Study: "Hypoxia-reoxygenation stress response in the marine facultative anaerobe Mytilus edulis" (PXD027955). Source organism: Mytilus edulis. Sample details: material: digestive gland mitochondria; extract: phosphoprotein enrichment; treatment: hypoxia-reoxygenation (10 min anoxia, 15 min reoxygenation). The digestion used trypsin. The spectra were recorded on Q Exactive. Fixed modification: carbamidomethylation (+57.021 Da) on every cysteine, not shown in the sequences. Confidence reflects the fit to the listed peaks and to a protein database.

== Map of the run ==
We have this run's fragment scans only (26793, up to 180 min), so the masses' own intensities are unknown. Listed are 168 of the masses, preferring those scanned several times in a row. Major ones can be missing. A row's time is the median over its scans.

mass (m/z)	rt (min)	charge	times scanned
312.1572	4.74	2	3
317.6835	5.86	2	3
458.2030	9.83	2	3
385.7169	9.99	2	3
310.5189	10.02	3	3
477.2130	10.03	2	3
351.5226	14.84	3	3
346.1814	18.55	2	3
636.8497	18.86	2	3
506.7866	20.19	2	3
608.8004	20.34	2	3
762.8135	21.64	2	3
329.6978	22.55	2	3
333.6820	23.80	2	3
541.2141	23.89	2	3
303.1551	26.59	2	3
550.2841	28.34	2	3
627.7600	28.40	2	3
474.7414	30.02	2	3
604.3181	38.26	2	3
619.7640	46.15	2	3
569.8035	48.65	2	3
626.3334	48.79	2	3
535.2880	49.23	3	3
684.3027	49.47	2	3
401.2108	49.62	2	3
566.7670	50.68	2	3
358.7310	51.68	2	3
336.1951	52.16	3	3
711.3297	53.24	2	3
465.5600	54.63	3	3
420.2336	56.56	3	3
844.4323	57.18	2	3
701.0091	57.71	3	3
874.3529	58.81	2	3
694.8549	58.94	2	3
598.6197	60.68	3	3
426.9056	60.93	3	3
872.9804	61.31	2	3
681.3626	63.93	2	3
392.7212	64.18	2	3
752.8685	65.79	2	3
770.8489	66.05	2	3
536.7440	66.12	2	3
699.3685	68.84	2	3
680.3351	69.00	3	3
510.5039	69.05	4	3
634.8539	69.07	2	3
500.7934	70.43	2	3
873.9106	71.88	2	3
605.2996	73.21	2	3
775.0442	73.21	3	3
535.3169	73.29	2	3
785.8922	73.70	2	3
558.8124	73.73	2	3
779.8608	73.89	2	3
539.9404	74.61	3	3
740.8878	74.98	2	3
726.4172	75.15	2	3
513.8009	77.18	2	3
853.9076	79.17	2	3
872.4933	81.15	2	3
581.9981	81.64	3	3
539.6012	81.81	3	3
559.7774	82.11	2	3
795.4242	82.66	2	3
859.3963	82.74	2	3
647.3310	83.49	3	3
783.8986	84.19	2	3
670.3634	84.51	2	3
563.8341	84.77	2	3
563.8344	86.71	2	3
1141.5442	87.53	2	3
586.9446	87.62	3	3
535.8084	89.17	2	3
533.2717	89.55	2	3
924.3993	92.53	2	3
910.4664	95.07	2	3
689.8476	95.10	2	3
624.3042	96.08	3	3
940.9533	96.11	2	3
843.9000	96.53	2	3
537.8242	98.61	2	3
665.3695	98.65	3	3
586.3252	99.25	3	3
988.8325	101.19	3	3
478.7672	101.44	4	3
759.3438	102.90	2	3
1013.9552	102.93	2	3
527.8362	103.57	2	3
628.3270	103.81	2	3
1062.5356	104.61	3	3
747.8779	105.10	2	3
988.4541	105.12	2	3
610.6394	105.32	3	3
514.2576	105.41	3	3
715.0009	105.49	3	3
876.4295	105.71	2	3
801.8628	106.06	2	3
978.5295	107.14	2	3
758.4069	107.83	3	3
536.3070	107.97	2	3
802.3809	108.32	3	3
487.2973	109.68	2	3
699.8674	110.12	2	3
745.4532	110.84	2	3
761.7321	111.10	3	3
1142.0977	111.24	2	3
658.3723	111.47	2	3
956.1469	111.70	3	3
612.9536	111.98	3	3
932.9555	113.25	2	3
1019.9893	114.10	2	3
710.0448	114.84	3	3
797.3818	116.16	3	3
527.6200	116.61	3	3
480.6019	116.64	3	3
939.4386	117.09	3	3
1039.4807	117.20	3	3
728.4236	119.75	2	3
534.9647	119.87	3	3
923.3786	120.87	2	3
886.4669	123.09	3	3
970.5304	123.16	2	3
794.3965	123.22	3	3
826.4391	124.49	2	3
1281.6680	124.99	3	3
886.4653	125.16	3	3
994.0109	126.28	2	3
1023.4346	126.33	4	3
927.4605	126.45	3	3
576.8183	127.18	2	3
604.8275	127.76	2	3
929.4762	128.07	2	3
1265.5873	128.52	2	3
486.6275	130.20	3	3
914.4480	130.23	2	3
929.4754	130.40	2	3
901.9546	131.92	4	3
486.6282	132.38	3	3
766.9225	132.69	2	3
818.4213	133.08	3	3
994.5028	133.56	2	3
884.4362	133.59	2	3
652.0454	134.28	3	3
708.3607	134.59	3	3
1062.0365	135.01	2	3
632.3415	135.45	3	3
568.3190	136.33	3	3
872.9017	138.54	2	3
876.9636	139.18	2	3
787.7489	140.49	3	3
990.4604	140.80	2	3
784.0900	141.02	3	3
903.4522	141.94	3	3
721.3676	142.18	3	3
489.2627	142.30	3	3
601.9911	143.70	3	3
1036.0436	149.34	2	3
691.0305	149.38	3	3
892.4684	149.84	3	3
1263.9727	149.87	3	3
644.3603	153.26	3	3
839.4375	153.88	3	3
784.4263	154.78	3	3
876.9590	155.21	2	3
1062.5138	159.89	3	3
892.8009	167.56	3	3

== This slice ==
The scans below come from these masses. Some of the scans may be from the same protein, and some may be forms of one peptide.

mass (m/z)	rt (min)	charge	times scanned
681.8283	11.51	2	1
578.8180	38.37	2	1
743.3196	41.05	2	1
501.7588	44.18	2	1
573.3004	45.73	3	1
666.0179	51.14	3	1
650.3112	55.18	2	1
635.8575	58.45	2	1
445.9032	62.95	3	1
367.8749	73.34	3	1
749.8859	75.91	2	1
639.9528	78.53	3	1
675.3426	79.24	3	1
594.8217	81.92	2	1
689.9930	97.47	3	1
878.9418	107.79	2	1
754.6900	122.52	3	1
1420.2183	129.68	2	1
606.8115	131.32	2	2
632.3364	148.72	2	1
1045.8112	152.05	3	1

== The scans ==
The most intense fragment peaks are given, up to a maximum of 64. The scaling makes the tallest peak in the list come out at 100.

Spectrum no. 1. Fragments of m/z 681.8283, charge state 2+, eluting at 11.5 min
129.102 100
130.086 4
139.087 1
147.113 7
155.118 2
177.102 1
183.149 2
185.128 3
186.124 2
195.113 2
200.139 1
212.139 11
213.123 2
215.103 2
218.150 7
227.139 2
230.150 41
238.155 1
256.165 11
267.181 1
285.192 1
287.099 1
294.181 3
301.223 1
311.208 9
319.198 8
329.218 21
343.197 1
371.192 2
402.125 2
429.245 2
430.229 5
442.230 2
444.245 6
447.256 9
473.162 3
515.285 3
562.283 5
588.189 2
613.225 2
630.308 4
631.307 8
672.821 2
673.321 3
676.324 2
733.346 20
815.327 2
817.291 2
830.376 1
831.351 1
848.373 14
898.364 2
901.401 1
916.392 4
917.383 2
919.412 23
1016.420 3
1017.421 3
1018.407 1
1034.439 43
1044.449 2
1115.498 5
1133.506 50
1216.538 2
Explained peaks:
m/z 129.102: y1-H2O
m/z 130.086: y1-NH3
m/z 147.113: y1
m/z 200.139: y2-H2O
m/z 212.139: b2-H2O
m/z 213.123: b2-NH3
m/z 215.103: internal VD
m/z 218.150: y2
m/z 230.150: b2
m/z 287.099: internal DGN
m/z 301.223: a3
m/z 311.208: b3-H2O
m/z 319.198: y3
m/z 329.218: b3
m/z 343.197: internal KVD
m/z 402.125: internal DGND
m/z 429.245: y4-H2O
m/z 430.229: y4-NH3
m/z 444.245: b4
m/z 447.256: y4
m/z 515.285: b5
m/z 562.283: y5
m/z 630.308: b6
m/z 631.307: y12++
m/z 672.821: p-H2O++
m/z 673.321: p-NH3++
m/z 676.324: y6
m/z 733.346: y7
m/z 831.351: y8-NH3
m/z 848.373: y8
m/z 901.401: y9-H2O
m/z 916.392: b9
m/z 919.412: y9
m/z 1016.420: y10-H2O
m/z 1017.421: y10-H2O iso1
m/z 1034.439: y10
m/z 1044.449: b10
m/z 1115.498: y11-H2O
m/z 1133.506: y11
m/z 1216.538: b12
Best candidate: TKVDADGNDQTAK
Match probability: 75%
Runners-up: something else - 25%

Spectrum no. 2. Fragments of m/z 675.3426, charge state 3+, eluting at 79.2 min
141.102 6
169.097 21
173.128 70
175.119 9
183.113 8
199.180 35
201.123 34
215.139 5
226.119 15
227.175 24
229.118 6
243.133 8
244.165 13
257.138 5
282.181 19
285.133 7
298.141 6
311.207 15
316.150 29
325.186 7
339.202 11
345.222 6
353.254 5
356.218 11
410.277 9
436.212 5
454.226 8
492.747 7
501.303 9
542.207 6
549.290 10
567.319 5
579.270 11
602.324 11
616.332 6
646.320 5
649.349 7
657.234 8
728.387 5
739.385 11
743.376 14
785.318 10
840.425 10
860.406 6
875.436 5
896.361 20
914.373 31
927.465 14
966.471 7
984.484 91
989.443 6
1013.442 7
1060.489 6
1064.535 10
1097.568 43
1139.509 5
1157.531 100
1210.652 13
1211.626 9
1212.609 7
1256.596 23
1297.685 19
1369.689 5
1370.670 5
Explained peaks: -
Best candidate: not identified

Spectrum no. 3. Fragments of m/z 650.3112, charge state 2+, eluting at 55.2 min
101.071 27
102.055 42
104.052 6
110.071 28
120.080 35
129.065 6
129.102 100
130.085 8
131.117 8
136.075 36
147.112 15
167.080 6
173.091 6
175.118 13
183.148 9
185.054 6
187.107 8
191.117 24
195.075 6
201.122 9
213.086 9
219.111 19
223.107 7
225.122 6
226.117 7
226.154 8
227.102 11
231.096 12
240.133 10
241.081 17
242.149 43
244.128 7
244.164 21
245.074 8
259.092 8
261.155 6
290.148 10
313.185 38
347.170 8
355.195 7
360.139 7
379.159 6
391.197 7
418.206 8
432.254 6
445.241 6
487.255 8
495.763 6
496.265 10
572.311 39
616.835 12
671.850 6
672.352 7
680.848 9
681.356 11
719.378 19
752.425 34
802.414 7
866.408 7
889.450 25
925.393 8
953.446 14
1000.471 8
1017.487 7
Explained peaks:
m/z 101.071: immonium Q
m/z 104.052: immonium M
m/z 120.080: immonium F
m/z 175.118: y1
m/z 191.117: a2
m/z 219.111: b2
m/z 347.170: b3
m/z 572.311: y5
m/z 719.378: y6
m/z 802.414: y7-CH4SO
m/z 866.408: y7
m/z 889.450: y8-CH4SO
m/z 953.446: y8
Best candidate: AFQSM[Oxidation]FPAQTR
Match probability: 99%
Runners-up: none close
Protein: TOR1AIP (MEDL_7376, A0A8S3Q991)

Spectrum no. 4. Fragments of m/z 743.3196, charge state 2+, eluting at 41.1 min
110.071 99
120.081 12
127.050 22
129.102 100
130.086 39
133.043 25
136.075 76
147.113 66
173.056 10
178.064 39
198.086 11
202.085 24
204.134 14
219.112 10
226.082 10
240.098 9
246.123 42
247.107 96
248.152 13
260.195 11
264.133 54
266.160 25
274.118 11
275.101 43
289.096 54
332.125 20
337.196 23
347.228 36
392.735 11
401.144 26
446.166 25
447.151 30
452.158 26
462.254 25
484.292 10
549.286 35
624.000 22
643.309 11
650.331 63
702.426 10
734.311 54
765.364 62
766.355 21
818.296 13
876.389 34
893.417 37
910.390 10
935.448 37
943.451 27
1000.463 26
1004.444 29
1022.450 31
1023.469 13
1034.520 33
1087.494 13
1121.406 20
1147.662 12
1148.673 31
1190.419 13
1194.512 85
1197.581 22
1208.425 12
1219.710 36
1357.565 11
Explained peaks:
m/z 129.102: y1-H2O
m/z 130.086: y1-NH3
m/z 136.075: immonium Y
m/z 147.113: y1
m/z 173.056: internal GD
m/z 260.195: y2
m/z 264.133: a2
m/z 274.118: b2-H2O
m/z 275.101: b2-NH3
m/z 332.125: b3-NH3
m/z 347.228: y3
m/z 446.166: b4-H2O
m/z 447.151: b4-NH3
m/z 462.254: y4
m/z 549.286: y5
m/z 650.331: y6
m/z 734.311: p-H2O++
m/z 765.364: y7
m/z 818.296: b7-H2O
m/z 876.389: y8-NH3
m/z 893.417: y8
m/z 1004.444: y9-H2O
m/z 1022.450: y9
m/z 1121.406: b10-H2O
m/z 1194.512: y11
m/z 1208.425: b11-H2O
m/z 1357.565: y12
Best candidate: QYGDEQDTSDSIK
Match probability: 99%
Runners-up: none close
Protein: TOR1AIP (MEDL_7376, A0A8S3Q991)

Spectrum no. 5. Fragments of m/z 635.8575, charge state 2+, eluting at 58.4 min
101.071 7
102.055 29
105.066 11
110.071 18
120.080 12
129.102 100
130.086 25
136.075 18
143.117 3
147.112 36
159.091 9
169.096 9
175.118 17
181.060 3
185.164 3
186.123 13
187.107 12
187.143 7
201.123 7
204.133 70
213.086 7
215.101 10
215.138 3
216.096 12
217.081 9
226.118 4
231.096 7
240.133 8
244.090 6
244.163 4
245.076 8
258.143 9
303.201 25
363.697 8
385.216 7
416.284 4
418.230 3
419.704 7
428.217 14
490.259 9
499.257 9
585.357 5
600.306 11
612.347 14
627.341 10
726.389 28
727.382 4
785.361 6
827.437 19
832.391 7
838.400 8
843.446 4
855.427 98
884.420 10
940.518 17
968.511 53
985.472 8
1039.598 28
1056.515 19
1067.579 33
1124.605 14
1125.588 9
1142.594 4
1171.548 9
Explained peaks:
m/z 102.055: immonium E
m/z 129.102: y1-H2O
m/z 130.086: y1-NH3
m/z 147.112: y1
m/z 186.123: y2-H2O
m/z 187.107: y2-NH3
m/z 204.133: y2
m/z 216.096: internal EN-CO
m/z 244.090: internal EN
m/z 303.201: y3
m/z 363.697: b6++
m/z 385.216: b3
m/z 416.284: y4
m/z 419.704: b7-NH3++
m/z 428.217: b7++
m/z 499.257: b4
m/z 612.347: b5
m/z 627.341: p-NH3++
m/z 726.389: b6
m/z 827.437: a7
m/z 838.400: b7-NH3
m/z 855.427: b7
m/z 940.518: a8
m/z 968.511: b8
m/z 1067.579: b9
m/z 1124.605: b10
Best candidate: RVENLNELVGK
Match probability: 99%
Runners-up: none close
Protein: DDO (MEDL_422, A0A8S3PPQ8)

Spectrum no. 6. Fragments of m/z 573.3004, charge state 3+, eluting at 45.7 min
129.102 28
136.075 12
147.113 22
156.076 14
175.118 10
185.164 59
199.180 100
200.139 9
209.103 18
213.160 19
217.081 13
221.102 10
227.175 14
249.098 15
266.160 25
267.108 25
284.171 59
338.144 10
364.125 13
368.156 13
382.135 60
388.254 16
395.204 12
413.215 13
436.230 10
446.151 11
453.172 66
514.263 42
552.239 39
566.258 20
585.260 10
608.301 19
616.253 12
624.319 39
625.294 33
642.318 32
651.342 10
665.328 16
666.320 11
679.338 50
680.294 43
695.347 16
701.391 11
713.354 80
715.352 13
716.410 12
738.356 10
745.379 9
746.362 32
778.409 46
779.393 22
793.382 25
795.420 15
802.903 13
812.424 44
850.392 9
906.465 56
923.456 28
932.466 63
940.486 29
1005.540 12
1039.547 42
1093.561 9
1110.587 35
Explained peaks:
m/z 129.102: y1-H2O
m/z 147.113: y1
m/z 199.180: a2
m/z 209.103: internal HA
m/z 227.175: b2
m/z 249.098: internal EH-H2O
m/z 266.160: y2-H2O
m/z 267.108: internal EH
m/z 284.171: y2
m/z 338.144: internal EHA
m/z 364.125: internal DEH-H2O
m/z 368.156: internal TEH
m/z 382.135: internal DEH
m/z 395.204: y3-H2O
m/z 413.215: y3
m/z 436.230: internal HAVQ
m/z 453.172: internal DEHA
m/z 514.263: y4
m/z 608.301: b5
m/z 625.294: y5-NH3
m/z 642.318: y5
m/z 651.342: a6
m/z 679.338: b6
m/z 695.347: y6-H2O
m/z 713.354: y6
m/z 746.362: y13++
m/z 778.409: b7
m/z 802.903: y14++
m/z 812.424: y7
m/z 906.465: b8
m/z 923.456: y8-NH3
m/z 940.486: y8
m/z 1005.540: b9
m/z 1039.547: y9
m/z 1093.561: y10-NH3
m/z 1110.587: y10
Best candidate: LIDEHAVQVAQTEHK
Match probability: 99%
Runners-up: none close
Protein: Transglutaminase-like domain-containing protein (MEDL_2369, A0A8S3PUC9)

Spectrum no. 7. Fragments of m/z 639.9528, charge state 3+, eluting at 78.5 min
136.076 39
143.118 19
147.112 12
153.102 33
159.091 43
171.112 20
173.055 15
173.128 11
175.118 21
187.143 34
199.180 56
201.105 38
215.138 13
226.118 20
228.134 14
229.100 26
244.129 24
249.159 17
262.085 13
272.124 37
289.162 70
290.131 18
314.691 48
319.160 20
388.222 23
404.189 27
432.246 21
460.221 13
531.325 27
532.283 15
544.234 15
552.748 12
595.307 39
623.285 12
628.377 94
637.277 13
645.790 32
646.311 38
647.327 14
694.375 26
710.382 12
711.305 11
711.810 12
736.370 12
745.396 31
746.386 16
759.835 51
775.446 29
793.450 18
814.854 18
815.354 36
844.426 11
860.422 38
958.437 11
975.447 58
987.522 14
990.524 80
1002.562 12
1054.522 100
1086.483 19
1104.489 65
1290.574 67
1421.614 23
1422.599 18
Explained peaks:
m/z 159.091: immonium W
m/z 173.055: b2
m/z 175.118: y1
m/z 201.105: internal PM-CO
m/z 226.118: internal QP
m/z 228.134: internal VQ
m/z 229.100: internal PM
m/z 244.129: a3
m/z 272.124: b3
m/z 289.162: y3
m/z 404.189: y4
m/z 532.283: y5
m/z 544.234: y10-NH3++
m/z 552.748: y10++
m/z 637.277: y11-NH3++
m/z 645.790: y11++
m/z 711.305: y12++
m/z 711.810: y12++ iso1
m/z 745.396: y7
m/z 759.835: y13++
m/z 814.854: y14-H2O++
m/z 860.422: y8
m/z 975.447: y9
m/z 1086.483: y10-H2O
m/z 1104.489: y10
m/z 1290.574: y11
m/z 1421.614: y12
Best candidate: DGVQPMWEDDVNKDGGR
Match probability: 99%
Runners-up: none close
Protein: EIF4E (MEDL_13119, A0A8S3QVG6)

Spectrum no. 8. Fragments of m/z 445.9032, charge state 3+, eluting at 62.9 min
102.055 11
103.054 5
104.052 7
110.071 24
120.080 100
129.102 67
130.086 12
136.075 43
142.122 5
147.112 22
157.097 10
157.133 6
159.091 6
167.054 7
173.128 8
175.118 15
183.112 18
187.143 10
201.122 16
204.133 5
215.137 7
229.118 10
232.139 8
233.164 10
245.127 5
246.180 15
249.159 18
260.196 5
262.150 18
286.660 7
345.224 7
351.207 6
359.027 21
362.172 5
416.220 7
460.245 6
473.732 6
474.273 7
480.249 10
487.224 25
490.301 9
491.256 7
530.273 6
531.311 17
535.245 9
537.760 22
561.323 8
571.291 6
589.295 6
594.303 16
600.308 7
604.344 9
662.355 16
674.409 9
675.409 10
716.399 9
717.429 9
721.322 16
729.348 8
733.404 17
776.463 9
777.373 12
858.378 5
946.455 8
Explained peaks:
m/z 102.055: immonium E
m/z 136.075: immonium Y
m/z 175.118: y1
m/z 232.139: y2
m/z 249.159: a2
m/z 416.220: y8++
m/z 473.732: y9++
m/z 530.273: y10++
m/z 716.399: y7
m/z 946.455: y9
Best candidate: LYLDDGGKIEGR
Match probability: 90%
Runners-up: TGRGDIEFVDVK - 5%
Protein: DDO (MEDL_422, A0A8S3PPQ8)

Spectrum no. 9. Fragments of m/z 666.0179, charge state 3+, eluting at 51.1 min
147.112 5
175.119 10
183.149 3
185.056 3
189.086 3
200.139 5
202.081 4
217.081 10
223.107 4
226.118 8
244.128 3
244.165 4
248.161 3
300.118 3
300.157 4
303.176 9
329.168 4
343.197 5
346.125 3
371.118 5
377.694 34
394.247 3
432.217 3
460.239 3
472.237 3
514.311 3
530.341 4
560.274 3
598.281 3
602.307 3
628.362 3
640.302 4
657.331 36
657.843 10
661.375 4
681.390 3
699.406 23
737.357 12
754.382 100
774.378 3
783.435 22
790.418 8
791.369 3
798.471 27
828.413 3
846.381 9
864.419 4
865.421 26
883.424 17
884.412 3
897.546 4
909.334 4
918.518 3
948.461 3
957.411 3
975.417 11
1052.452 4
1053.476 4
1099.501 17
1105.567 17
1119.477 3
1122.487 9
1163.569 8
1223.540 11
Explained peaks:
m/z 175.119: y1
m/z 189.086: internal SE-CO
m/z 217.081: internal SE
m/z 226.118: internal PQ
m/z 244.128: internal TAA
m/z 303.176: y2
m/z 329.168: y5++
m/z 343.197: internal VTAA
m/z 346.125: internal SEE
m/z 377.694: y6++
m/z 432.217: y3
m/z 560.274: y4
m/z 628.362: b6
m/z 640.302: y5-NH3
m/z 657.331: y5
m/z 681.390: b7-H2O
m/z 699.406: b7
m/z 737.357: y6-NH3
m/z 754.382: y6
m/z 798.471: b8
m/z 865.421: y7-H2O
m/z 883.424: y7
m/z 897.546: b9
m/z 1099.501: y9
Best candidate: VKEVTAAVVSEEPPQEQR
Match probability: 99%
Runners-up: none close
Protein: Uncharacterized protein (MEDL_24753, A0A8S3RQ78)

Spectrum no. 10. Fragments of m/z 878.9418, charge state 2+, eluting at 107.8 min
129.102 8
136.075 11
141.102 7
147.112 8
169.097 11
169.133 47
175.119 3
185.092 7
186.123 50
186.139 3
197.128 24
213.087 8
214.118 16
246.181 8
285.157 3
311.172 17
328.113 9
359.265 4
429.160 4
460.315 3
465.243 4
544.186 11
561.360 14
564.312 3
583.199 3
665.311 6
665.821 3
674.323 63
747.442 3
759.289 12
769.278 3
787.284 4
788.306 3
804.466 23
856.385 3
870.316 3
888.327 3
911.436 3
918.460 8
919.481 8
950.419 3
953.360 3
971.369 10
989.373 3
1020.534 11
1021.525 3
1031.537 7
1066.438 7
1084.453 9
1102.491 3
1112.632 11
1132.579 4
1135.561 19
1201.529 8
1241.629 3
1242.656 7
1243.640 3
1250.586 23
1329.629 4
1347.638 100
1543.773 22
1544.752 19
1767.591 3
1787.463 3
Explained peaks:
m/z 129.102: y1-H2O
m/z 147.112: y1
m/z 169.133: internal VP-CO
m/z 185.092: internal PD-CO
m/z 186.123: a2
m/z 197.128: internal VP
m/z 213.087: internal PD
m/z 214.118: b2
m/z 246.181: y2
m/z 311.172: b3
m/z 328.113: internal PDD
m/z 359.265: y3
m/z 429.160: internal PDDT
m/z 460.315: y4
m/z 544.186: internal PDDTD
m/z 561.360: y5
m/z 674.323: y12++
m/z 747.442: y6
m/z 804.466: y7
m/z 919.481: y8
m/z 1020.534: y9
m/z 1135.561: y10
m/z 1250.586: y11
m/z 1329.629: y12-H2O
m/z 1347.638: y12
m/z 1543.773: y14
Best candidate: NVPVPDDTDGWTTLVK
Match probability: 99%
Runners-up: none close
Protein: Uncharacterized protein (MEDL_24753, A0A8S3RQ78)

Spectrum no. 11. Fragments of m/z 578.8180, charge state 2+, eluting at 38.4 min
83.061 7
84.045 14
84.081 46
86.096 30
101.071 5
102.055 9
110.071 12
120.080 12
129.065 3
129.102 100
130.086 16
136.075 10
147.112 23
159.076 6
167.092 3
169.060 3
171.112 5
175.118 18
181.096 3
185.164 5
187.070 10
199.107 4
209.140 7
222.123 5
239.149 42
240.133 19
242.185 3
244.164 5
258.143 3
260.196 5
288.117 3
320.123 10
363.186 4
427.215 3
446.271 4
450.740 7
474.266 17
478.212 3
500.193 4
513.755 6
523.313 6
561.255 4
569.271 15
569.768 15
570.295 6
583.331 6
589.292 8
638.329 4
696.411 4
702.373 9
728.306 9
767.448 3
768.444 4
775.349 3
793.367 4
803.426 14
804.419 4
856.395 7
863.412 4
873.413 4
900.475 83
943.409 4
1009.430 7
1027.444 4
Explained peaks:
m/z 84.045: immonium Q-NH3
m/z 84.081: immonium K-NH3
m/z 86.096: immonium L/I
m/z 101.071: a1
m/z 175.118: y1
m/z 239.149: b2-H2O
m/z 240.133: b2-NH3
m/z 427.215: internal PTLD
m/z 450.740: y8++
m/z 474.266: y4
m/z 589.292: y5
m/z 702.373: y6
m/z 803.426: y7
m/z 900.475: y8
Best candidate: QKPTLDAIDR
Match probability: 99%
Runners-up: none close
Protein: Transglutaminase-like domain-containing protein (MEDL_2369, A0A8S3PUC9)

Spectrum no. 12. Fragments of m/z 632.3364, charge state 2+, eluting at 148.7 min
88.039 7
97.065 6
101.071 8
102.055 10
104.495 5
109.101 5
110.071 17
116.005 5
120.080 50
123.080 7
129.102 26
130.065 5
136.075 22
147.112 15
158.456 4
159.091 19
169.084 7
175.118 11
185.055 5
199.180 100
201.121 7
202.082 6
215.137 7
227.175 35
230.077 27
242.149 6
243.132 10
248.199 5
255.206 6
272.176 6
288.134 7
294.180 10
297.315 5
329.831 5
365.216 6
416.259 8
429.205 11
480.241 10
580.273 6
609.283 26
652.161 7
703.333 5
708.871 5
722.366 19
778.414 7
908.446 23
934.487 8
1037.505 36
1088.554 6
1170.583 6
Explained peaks:
m/z 88.039: immonium D
m/z 102.055: immonium E
m/z 120.080: immonium F
m/z 129.102: y1-H2O
m/z 147.112: y1
m/z 159.091: immonium W
m/z 199.180: a2
m/z 215.137: internal LE-CO
m/z 227.175: b2
m/z 243.132: internal LE
m/z 294.180: y2
m/z 365.216: y3
m/z 480.241: y4
m/z 609.283: y5
m/z 722.366: y6
m/z 908.446: y7
Best candidate: LLEWLEDAFK
Match probability: 99%
Runners-up: none close
Protein: USP25 (MEDL_41795, A0A8S3T5Y5)

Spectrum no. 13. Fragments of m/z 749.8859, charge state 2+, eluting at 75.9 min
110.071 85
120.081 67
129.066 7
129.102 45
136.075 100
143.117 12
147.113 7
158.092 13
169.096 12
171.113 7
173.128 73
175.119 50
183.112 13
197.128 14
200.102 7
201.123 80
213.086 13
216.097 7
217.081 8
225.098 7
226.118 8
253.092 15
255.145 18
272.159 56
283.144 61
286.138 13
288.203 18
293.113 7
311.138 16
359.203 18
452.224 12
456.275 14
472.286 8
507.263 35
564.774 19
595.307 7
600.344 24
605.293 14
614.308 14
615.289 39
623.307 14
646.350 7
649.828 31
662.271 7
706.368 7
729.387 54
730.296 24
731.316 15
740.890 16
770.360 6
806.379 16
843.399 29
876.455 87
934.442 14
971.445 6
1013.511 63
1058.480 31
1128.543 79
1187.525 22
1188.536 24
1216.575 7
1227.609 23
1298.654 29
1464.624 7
Explained peaks:
m/z 110.071: immonium H
m/z 120.081: immonium F
m/z 143.117: internal AV-CO
m/z 158.092: y1-NH3
m/z 171.113: internal AV
m/z 173.128: a2
m/z 175.119: y1
m/z 183.112: b2-H2O
m/z 201.123: b2
m/z 225.098: internal DH-CO
m/z 253.092: internal DH
m/z 255.145: y2-NH3
m/z 272.159: b3
m/z 286.138: internal AVD
m/z 359.203: y3
m/z 472.286: y4
m/z 507.263: y8++
m/z 564.774: y9++
m/z 600.344: y5
m/z 614.308: b11++
m/z 623.307: b6
m/z 649.828: y11++
m/z 706.368: y12++
m/z 729.387: y6
m/z 876.455: y7
m/z 1013.511: y8
m/z 1128.543: y9
m/z 1227.609: b11
m/z 1298.654: y11
Best candidate: SLAVDHFEQLSPR
Match probability: 99%
Runners-up: none close
Protein: TOR1AIP (MEDL_7376, A0A8S3Q991)
Likely co-fragmented peptide: FYESQIDYYNR (2+), giving b2 311.138, y3 452.224, y4 615.289, y6 843.399, y9 1187.525

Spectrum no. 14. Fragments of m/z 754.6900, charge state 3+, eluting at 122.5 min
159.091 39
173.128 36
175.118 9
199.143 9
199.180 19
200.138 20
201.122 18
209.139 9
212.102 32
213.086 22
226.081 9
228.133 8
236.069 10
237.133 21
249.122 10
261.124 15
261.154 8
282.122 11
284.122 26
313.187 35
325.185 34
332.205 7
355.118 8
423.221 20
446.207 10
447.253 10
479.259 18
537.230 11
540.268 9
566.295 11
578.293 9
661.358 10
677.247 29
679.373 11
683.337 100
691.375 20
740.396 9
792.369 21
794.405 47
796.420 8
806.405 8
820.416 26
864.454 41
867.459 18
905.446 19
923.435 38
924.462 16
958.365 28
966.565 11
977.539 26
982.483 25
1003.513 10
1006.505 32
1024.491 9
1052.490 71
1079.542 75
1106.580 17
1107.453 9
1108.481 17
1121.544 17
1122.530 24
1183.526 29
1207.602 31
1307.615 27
Explained peaks:
m/z 209.139: a2
m/z 237.133: b2
m/z 284.122: internal PDA
m/z 332.205: b3-H2O
m/z 423.221: y3
m/z 479.259: b4
m/z 537.230: internal PYFE
m/z 540.268: y9++
m/z 566.295: b5
m/z 661.358: b6-H2O
m/z 679.373: b6
m/z 683.337: y5
m/z 794.405: b7
m/z 796.420: y6
m/z 867.459: y7
m/z 905.446: b8-H2O
m/z 923.435: b8
m/z 982.483: y8
m/z 1024.491: a9
m/z 1052.490: b9
m/z 1079.542: y9
m/z 1183.526: b10
Best candidate: HVLESIDEEMPDALPYFEK
Match probability: 99%
Runners-up: none close
Protein: non-specific serine/threonine protein kinase (MEDL_25752, A0A8S3S4F5)

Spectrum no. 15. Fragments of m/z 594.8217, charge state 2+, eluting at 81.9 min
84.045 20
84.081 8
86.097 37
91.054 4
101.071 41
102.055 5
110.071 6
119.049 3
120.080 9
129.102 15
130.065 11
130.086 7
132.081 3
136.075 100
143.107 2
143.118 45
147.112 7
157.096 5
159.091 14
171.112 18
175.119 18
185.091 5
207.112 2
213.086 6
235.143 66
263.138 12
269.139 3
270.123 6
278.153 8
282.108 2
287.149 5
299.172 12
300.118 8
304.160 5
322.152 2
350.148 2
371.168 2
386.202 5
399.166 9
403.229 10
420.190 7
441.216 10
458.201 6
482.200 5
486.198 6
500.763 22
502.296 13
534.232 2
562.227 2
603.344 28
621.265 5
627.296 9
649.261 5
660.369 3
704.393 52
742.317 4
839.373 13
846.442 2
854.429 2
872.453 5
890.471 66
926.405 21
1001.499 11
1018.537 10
Explained peaks:
m/z 84.045: immonium E-H2O
m/z 86.097: immonium L/I
m/z 101.071: immonium Q
m/z 102.055: immonium E
m/z 143.118: a2
m/z 159.091: immonium W
m/z 171.112: b2
m/z 175.119: y1
m/z 299.172: b3
m/z 304.160: y2
m/z 386.202: y3-NH3
m/z 403.229: y3
m/z 500.763: y8-H2O++
m/z 502.296: y4
m/z 603.344: y5
m/z 704.393: y6
m/z 872.453: y7-H2O
m/z 890.471: y7
m/z 1001.499: y8-NH3
m/z 1018.537: y8
Best candidate: GLQWTTVVER
Match probability: 99%
Runners-up: none close
Protein: non-specific serine/threonine protein kinase (MEDL_25752, A0A8S3S4F5)
Likely co-fragmented peptide: YVSPDWYMK (2+), giving y1 147.112, b2 263.138, y2 278.153, y3 441.216, y4 627.296, y5 742.317, y6 839.373, y7 926.405

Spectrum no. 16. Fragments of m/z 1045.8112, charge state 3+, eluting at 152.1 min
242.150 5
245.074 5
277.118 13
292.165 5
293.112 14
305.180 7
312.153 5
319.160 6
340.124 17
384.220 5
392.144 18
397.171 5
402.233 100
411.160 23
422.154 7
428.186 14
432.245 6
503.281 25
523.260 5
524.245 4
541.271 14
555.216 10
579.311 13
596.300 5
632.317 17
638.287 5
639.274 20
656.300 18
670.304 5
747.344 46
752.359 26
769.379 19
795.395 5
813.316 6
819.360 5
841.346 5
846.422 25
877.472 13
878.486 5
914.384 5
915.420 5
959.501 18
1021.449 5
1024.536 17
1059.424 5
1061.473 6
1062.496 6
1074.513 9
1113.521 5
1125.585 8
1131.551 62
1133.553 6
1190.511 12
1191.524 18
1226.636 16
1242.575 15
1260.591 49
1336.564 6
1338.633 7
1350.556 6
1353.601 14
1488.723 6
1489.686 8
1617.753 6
Explained peaks: -
Best candidate: no confident match

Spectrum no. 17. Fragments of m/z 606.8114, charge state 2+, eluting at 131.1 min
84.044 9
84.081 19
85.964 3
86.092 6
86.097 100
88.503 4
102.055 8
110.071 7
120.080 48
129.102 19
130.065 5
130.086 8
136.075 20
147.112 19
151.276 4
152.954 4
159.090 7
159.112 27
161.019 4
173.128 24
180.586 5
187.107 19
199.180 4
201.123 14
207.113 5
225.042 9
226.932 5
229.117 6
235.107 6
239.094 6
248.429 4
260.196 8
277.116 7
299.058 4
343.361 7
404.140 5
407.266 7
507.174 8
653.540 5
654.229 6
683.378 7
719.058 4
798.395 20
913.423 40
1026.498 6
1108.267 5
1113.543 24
Explained peaks:
m/z 84.044: immonium E-H2O
m/z 84.081: immonium K-NH3
m/z 86.097: immonium L/I
m/z 102.055: immonium E
m/z 120.080: immonium F
m/z 129.102: y1-H2O
m/z 130.086: y1-NH3
m/z 147.112: y1
m/z 159.112: a2
m/z 173.128: internal SL-CO
m/z 187.107: b2
m/z 201.123: internal SL
m/z 229.117: internal LD
m/z 260.196: y2
m/z 277.116: internal FE
m/z 407.266: y3
m/z 507.174: internal DDFE
m/z 683.378: y5
m/z 798.395: y6
m/z 913.423: y7
m/z 1026.498: y8
m/z 1113.543: y9
Best candidate: VSLDDFEFLK
Match probability: 99%
Runners-up: none close
Protein: non-specific serine/threonine protein kinase (MEDL_25752, A0A8S3S4F5)

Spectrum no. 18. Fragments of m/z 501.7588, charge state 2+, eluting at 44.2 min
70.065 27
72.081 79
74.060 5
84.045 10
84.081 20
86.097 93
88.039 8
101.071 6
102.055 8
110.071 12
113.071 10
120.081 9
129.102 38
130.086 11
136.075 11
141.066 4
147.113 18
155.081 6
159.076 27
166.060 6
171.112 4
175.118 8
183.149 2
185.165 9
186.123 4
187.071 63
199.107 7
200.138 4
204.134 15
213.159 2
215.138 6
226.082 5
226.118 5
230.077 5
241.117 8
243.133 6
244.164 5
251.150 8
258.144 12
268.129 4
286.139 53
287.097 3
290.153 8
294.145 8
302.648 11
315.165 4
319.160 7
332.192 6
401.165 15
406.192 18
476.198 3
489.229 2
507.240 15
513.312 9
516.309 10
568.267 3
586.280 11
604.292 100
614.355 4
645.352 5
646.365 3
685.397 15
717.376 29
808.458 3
Explained peaks:
m/z 70.065: immonium P
m/z 72.081: immonium V
m/z 74.060: immonium T
m/z 84.081: immonium K-NH3
m/z 86.097: immonium L/I
m/z 88.039: a1
m/z 129.102: y1-H2O
m/z 130.086: y1-NH3
m/z 147.113: y1
m/z 159.076: a2
m/z 171.112: internal AV
m/z 185.165: internal VI-CO
m/z 186.123: y2-H2O
m/z 187.071: b2
m/z 199.107: internal PT
m/z 204.134: y2
m/z 213.159: internal VI
m/z 258.144: a3
m/z 268.129: b3-H2O
m/z 286.139: b3
m/z 302.648: y6++
m/z 319.160: y3
m/z 401.165: internal PTSD
m/z 406.192: y4
m/z 489.229: y5-H2O
m/z 507.240: y5
m/z 586.280: y6-H2O
m/z 604.292: y6
m/z 717.376: y7
Best candidate: DAVIPTSDGK
Match probability: 99%
Runners-up: none close
Protein: Transglutaminase-like domain-containing protein (MEDL_2369, A0A8S3PUC9)

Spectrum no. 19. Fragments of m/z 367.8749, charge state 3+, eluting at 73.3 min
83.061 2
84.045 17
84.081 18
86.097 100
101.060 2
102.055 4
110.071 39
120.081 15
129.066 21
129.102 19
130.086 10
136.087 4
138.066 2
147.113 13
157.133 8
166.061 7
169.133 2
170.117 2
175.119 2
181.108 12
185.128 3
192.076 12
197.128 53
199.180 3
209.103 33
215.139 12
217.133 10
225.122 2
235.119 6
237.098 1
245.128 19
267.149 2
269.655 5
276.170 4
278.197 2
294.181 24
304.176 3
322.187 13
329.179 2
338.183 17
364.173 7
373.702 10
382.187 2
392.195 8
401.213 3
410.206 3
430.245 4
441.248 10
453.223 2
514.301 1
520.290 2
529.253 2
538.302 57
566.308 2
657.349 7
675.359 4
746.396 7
Explained peaks:
m/z 84.045: immonium E-H2O
m/z 84.081: immonium K-NH3
m/z 86.097: immonium L/I
m/z 102.055: a1
m/z 110.071: immonium H
m/z 120.081: immonium F
m/z 129.102: y1-H2O
m/z 130.086: y1-NH3
m/z 147.113: y1
m/z 157.133: internal IA-CO
m/z 181.108: internal AH-CO
m/z 185.128: internal IA
m/z 209.103: internal AH
m/z 215.139: a2
m/z 217.133: internal PF-CO
m/z 225.122: b2-H2O
m/z 235.119: internal HP
m/z 245.128: internal PF
m/z 269.655: y4++
m/z 276.170: y2-H2O
m/z 294.181: y2
m/z 322.187: internal IAH
m/z 338.183: y5++
m/z 373.702: y6++
m/z 382.187: internal HPF
m/z 392.195: internal PFF
m/z 430.245: y7++
m/z 441.248: y3
m/z 453.223: internal AHPF
m/z 520.290: y4-H2O
m/z 529.253: internal HPFF
m/z 538.302: y4
m/z 675.359: y5
m/z 746.396: y6
Best candidate: EIIAHPFFK
Match probability: 99%
Runners-up: none close
Protein: non-specific serine/threonine protein kinase (MEDL_25752, A0A8S3S4F5)

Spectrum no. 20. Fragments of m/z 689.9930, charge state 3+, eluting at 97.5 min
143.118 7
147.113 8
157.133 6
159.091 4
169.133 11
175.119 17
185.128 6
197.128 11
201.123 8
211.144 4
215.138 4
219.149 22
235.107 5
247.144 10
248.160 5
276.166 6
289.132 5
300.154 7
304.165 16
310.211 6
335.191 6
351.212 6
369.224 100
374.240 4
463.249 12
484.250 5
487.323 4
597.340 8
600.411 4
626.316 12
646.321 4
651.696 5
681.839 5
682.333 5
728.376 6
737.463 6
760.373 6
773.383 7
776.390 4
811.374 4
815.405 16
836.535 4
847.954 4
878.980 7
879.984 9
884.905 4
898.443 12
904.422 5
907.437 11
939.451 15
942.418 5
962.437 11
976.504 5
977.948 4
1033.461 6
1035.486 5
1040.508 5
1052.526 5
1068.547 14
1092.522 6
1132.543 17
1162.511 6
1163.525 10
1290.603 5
Explained peaks:
m/z 147.113: y1
m/z 157.133: a2
m/z 185.128: b2
m/z 248.160: y2
m/z 300.154: b3
m/z 335.191: y3
m/z 463.249: y5
m/z 626.316: y6
m/z 773.383: y7
m/z 904.422: y8
m/z 1033.461: y9
m/z 1162.511: y10
m/z 1163.525: b10
m/z 1290.603: y11
Best candidate: IADFGLCKEEMFYGASTK at M+1
Match probability: 99%
Runners-up: none close
Protein: non-specific serine/threonine protein kinase (MEDL_25752, A0A8S3S4F5)

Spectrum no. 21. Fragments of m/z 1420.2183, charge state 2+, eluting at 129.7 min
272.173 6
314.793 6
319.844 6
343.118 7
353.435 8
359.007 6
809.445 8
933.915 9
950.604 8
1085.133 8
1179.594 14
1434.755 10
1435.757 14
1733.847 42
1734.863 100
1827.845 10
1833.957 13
Explained peaks:
m/z 809.445: y7
m/z 1179.594: y11
m/z 1434.755: y14
m/z 1435.757: y14 iso1
m/z 1733.847: y17
m/z 1734.863: y17 iso1
Best candidate: TEDIEAALYVPSDGVVAPSDLASTYVR at M+1
Match probability: 35%
Runners-up: something else - 65%
Protein: PDPR (MEDL_41293, A0A8S3T426), if the peptide is right

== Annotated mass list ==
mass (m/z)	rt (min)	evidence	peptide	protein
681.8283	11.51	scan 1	TKVDADGNDQTAK (uncertain)	-
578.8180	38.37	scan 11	QKPTLDAIDR	Transglutaminase-like domain-containing protein (A0A8S3PUC9)
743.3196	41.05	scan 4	QYGDEQDTSDSIK	TOR1AIP (A0A8S3Q991)
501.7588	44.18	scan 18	DAVIPTSDGK	Transglutaminase-like domain-containing protein (A0A8S3PUC9)
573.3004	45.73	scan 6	LIDEHAVQVAQTEHK	Transglutaminase-like domain-containing protein (A0A8S3PUC9)
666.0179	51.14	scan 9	VKEVTAAVVSEEPPQEQR	Uncharacterized protein (A0A8S3RQ78)
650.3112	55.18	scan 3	AFQSM[Oxidation]FPAQTR	TOR1AIP (A0A8S3Q991)
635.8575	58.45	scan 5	RVENLNELVGK	DDO (A0A8S3PPQ8)
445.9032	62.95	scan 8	LYLDDGGKIEGR	DDO (A0A8S3PPQ8)
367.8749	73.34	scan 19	EIIAHPFFK	non-specific serine/threonine protein kinase (A0A8S3S4F5)
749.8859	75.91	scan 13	SLAVDHFEQLSPR	TOR1AIP (A0A8S3Q991)
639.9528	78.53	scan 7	DGVQPMWEDDVNKDGGR	EIF4E (A0A8S3QVG6)
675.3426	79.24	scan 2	unassigned	-
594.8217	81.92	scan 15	GLQWTTVVER	non-specific serine/threonine protein kinase (A0A8S3S4F5)
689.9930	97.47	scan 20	IADFGLCKEEMFYGASTK at M+1	non-specific serine/threonine protein kinase (A0A8S3S4F5)
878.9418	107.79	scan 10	NVPVPDDTDGWTTLVK	Uncharacterized protein (A0A8S3RQ78)
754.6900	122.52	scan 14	HVLESIDEEMPDALPYFEK	non-specific serine/threonine protein kinase (A0A8S3S4F5)
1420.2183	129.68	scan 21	TEDIEAALYVPSDGVVAPSDLASTYVR at M+1 (only a guess)	PDPR (A0A8S3T426), if the peptide is right
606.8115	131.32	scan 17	VSLDDFEFLK	non-specific serine/threonine protein kinase (A0A8S3S4F5)
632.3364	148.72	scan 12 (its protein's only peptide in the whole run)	LLEWLEDAFK	USP25 (A0A8S3T5Y5) (rests on one peptide)
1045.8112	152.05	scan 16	unassigned	-

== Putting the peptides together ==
- Scans 3, 4 and 13: 3 peptides of TOR1AIP (MEDL_7376, A0A8S3Q991). These scans cover residues 68-80, 147-157 and 252-264 of its 347 residues.
- Scans 5 and 8: 2 peptides of DDO (MEDL_422, A0A8S3PPQ8). These scans cover residues 175-197 of its 356 residues.
- Scans 6, 11 and 18: 3 peptides of Transglutaminase-like domain-containing protein (MEDL_2369, A0A8S3PUC9). These scans cover residues 41-55, 380-389 and 633-642 of its 868 residues.
- Scans 9 and 10: 2 peptides of Uncharacterized protein (MEDL_24753, A0A8S3RQ78). These scans cover residues 217-232 and 258-275 of its 571 residues.
- Scans 14, 15, 17, 19 and 20: 5 peptides of non-specific serine/threonine protein kinase (MEDL_25752, A0A8S3S4F5). These scans cover residues 63-72, 116-125, 260-277, 371-379 and 427-445 of its 472 residues.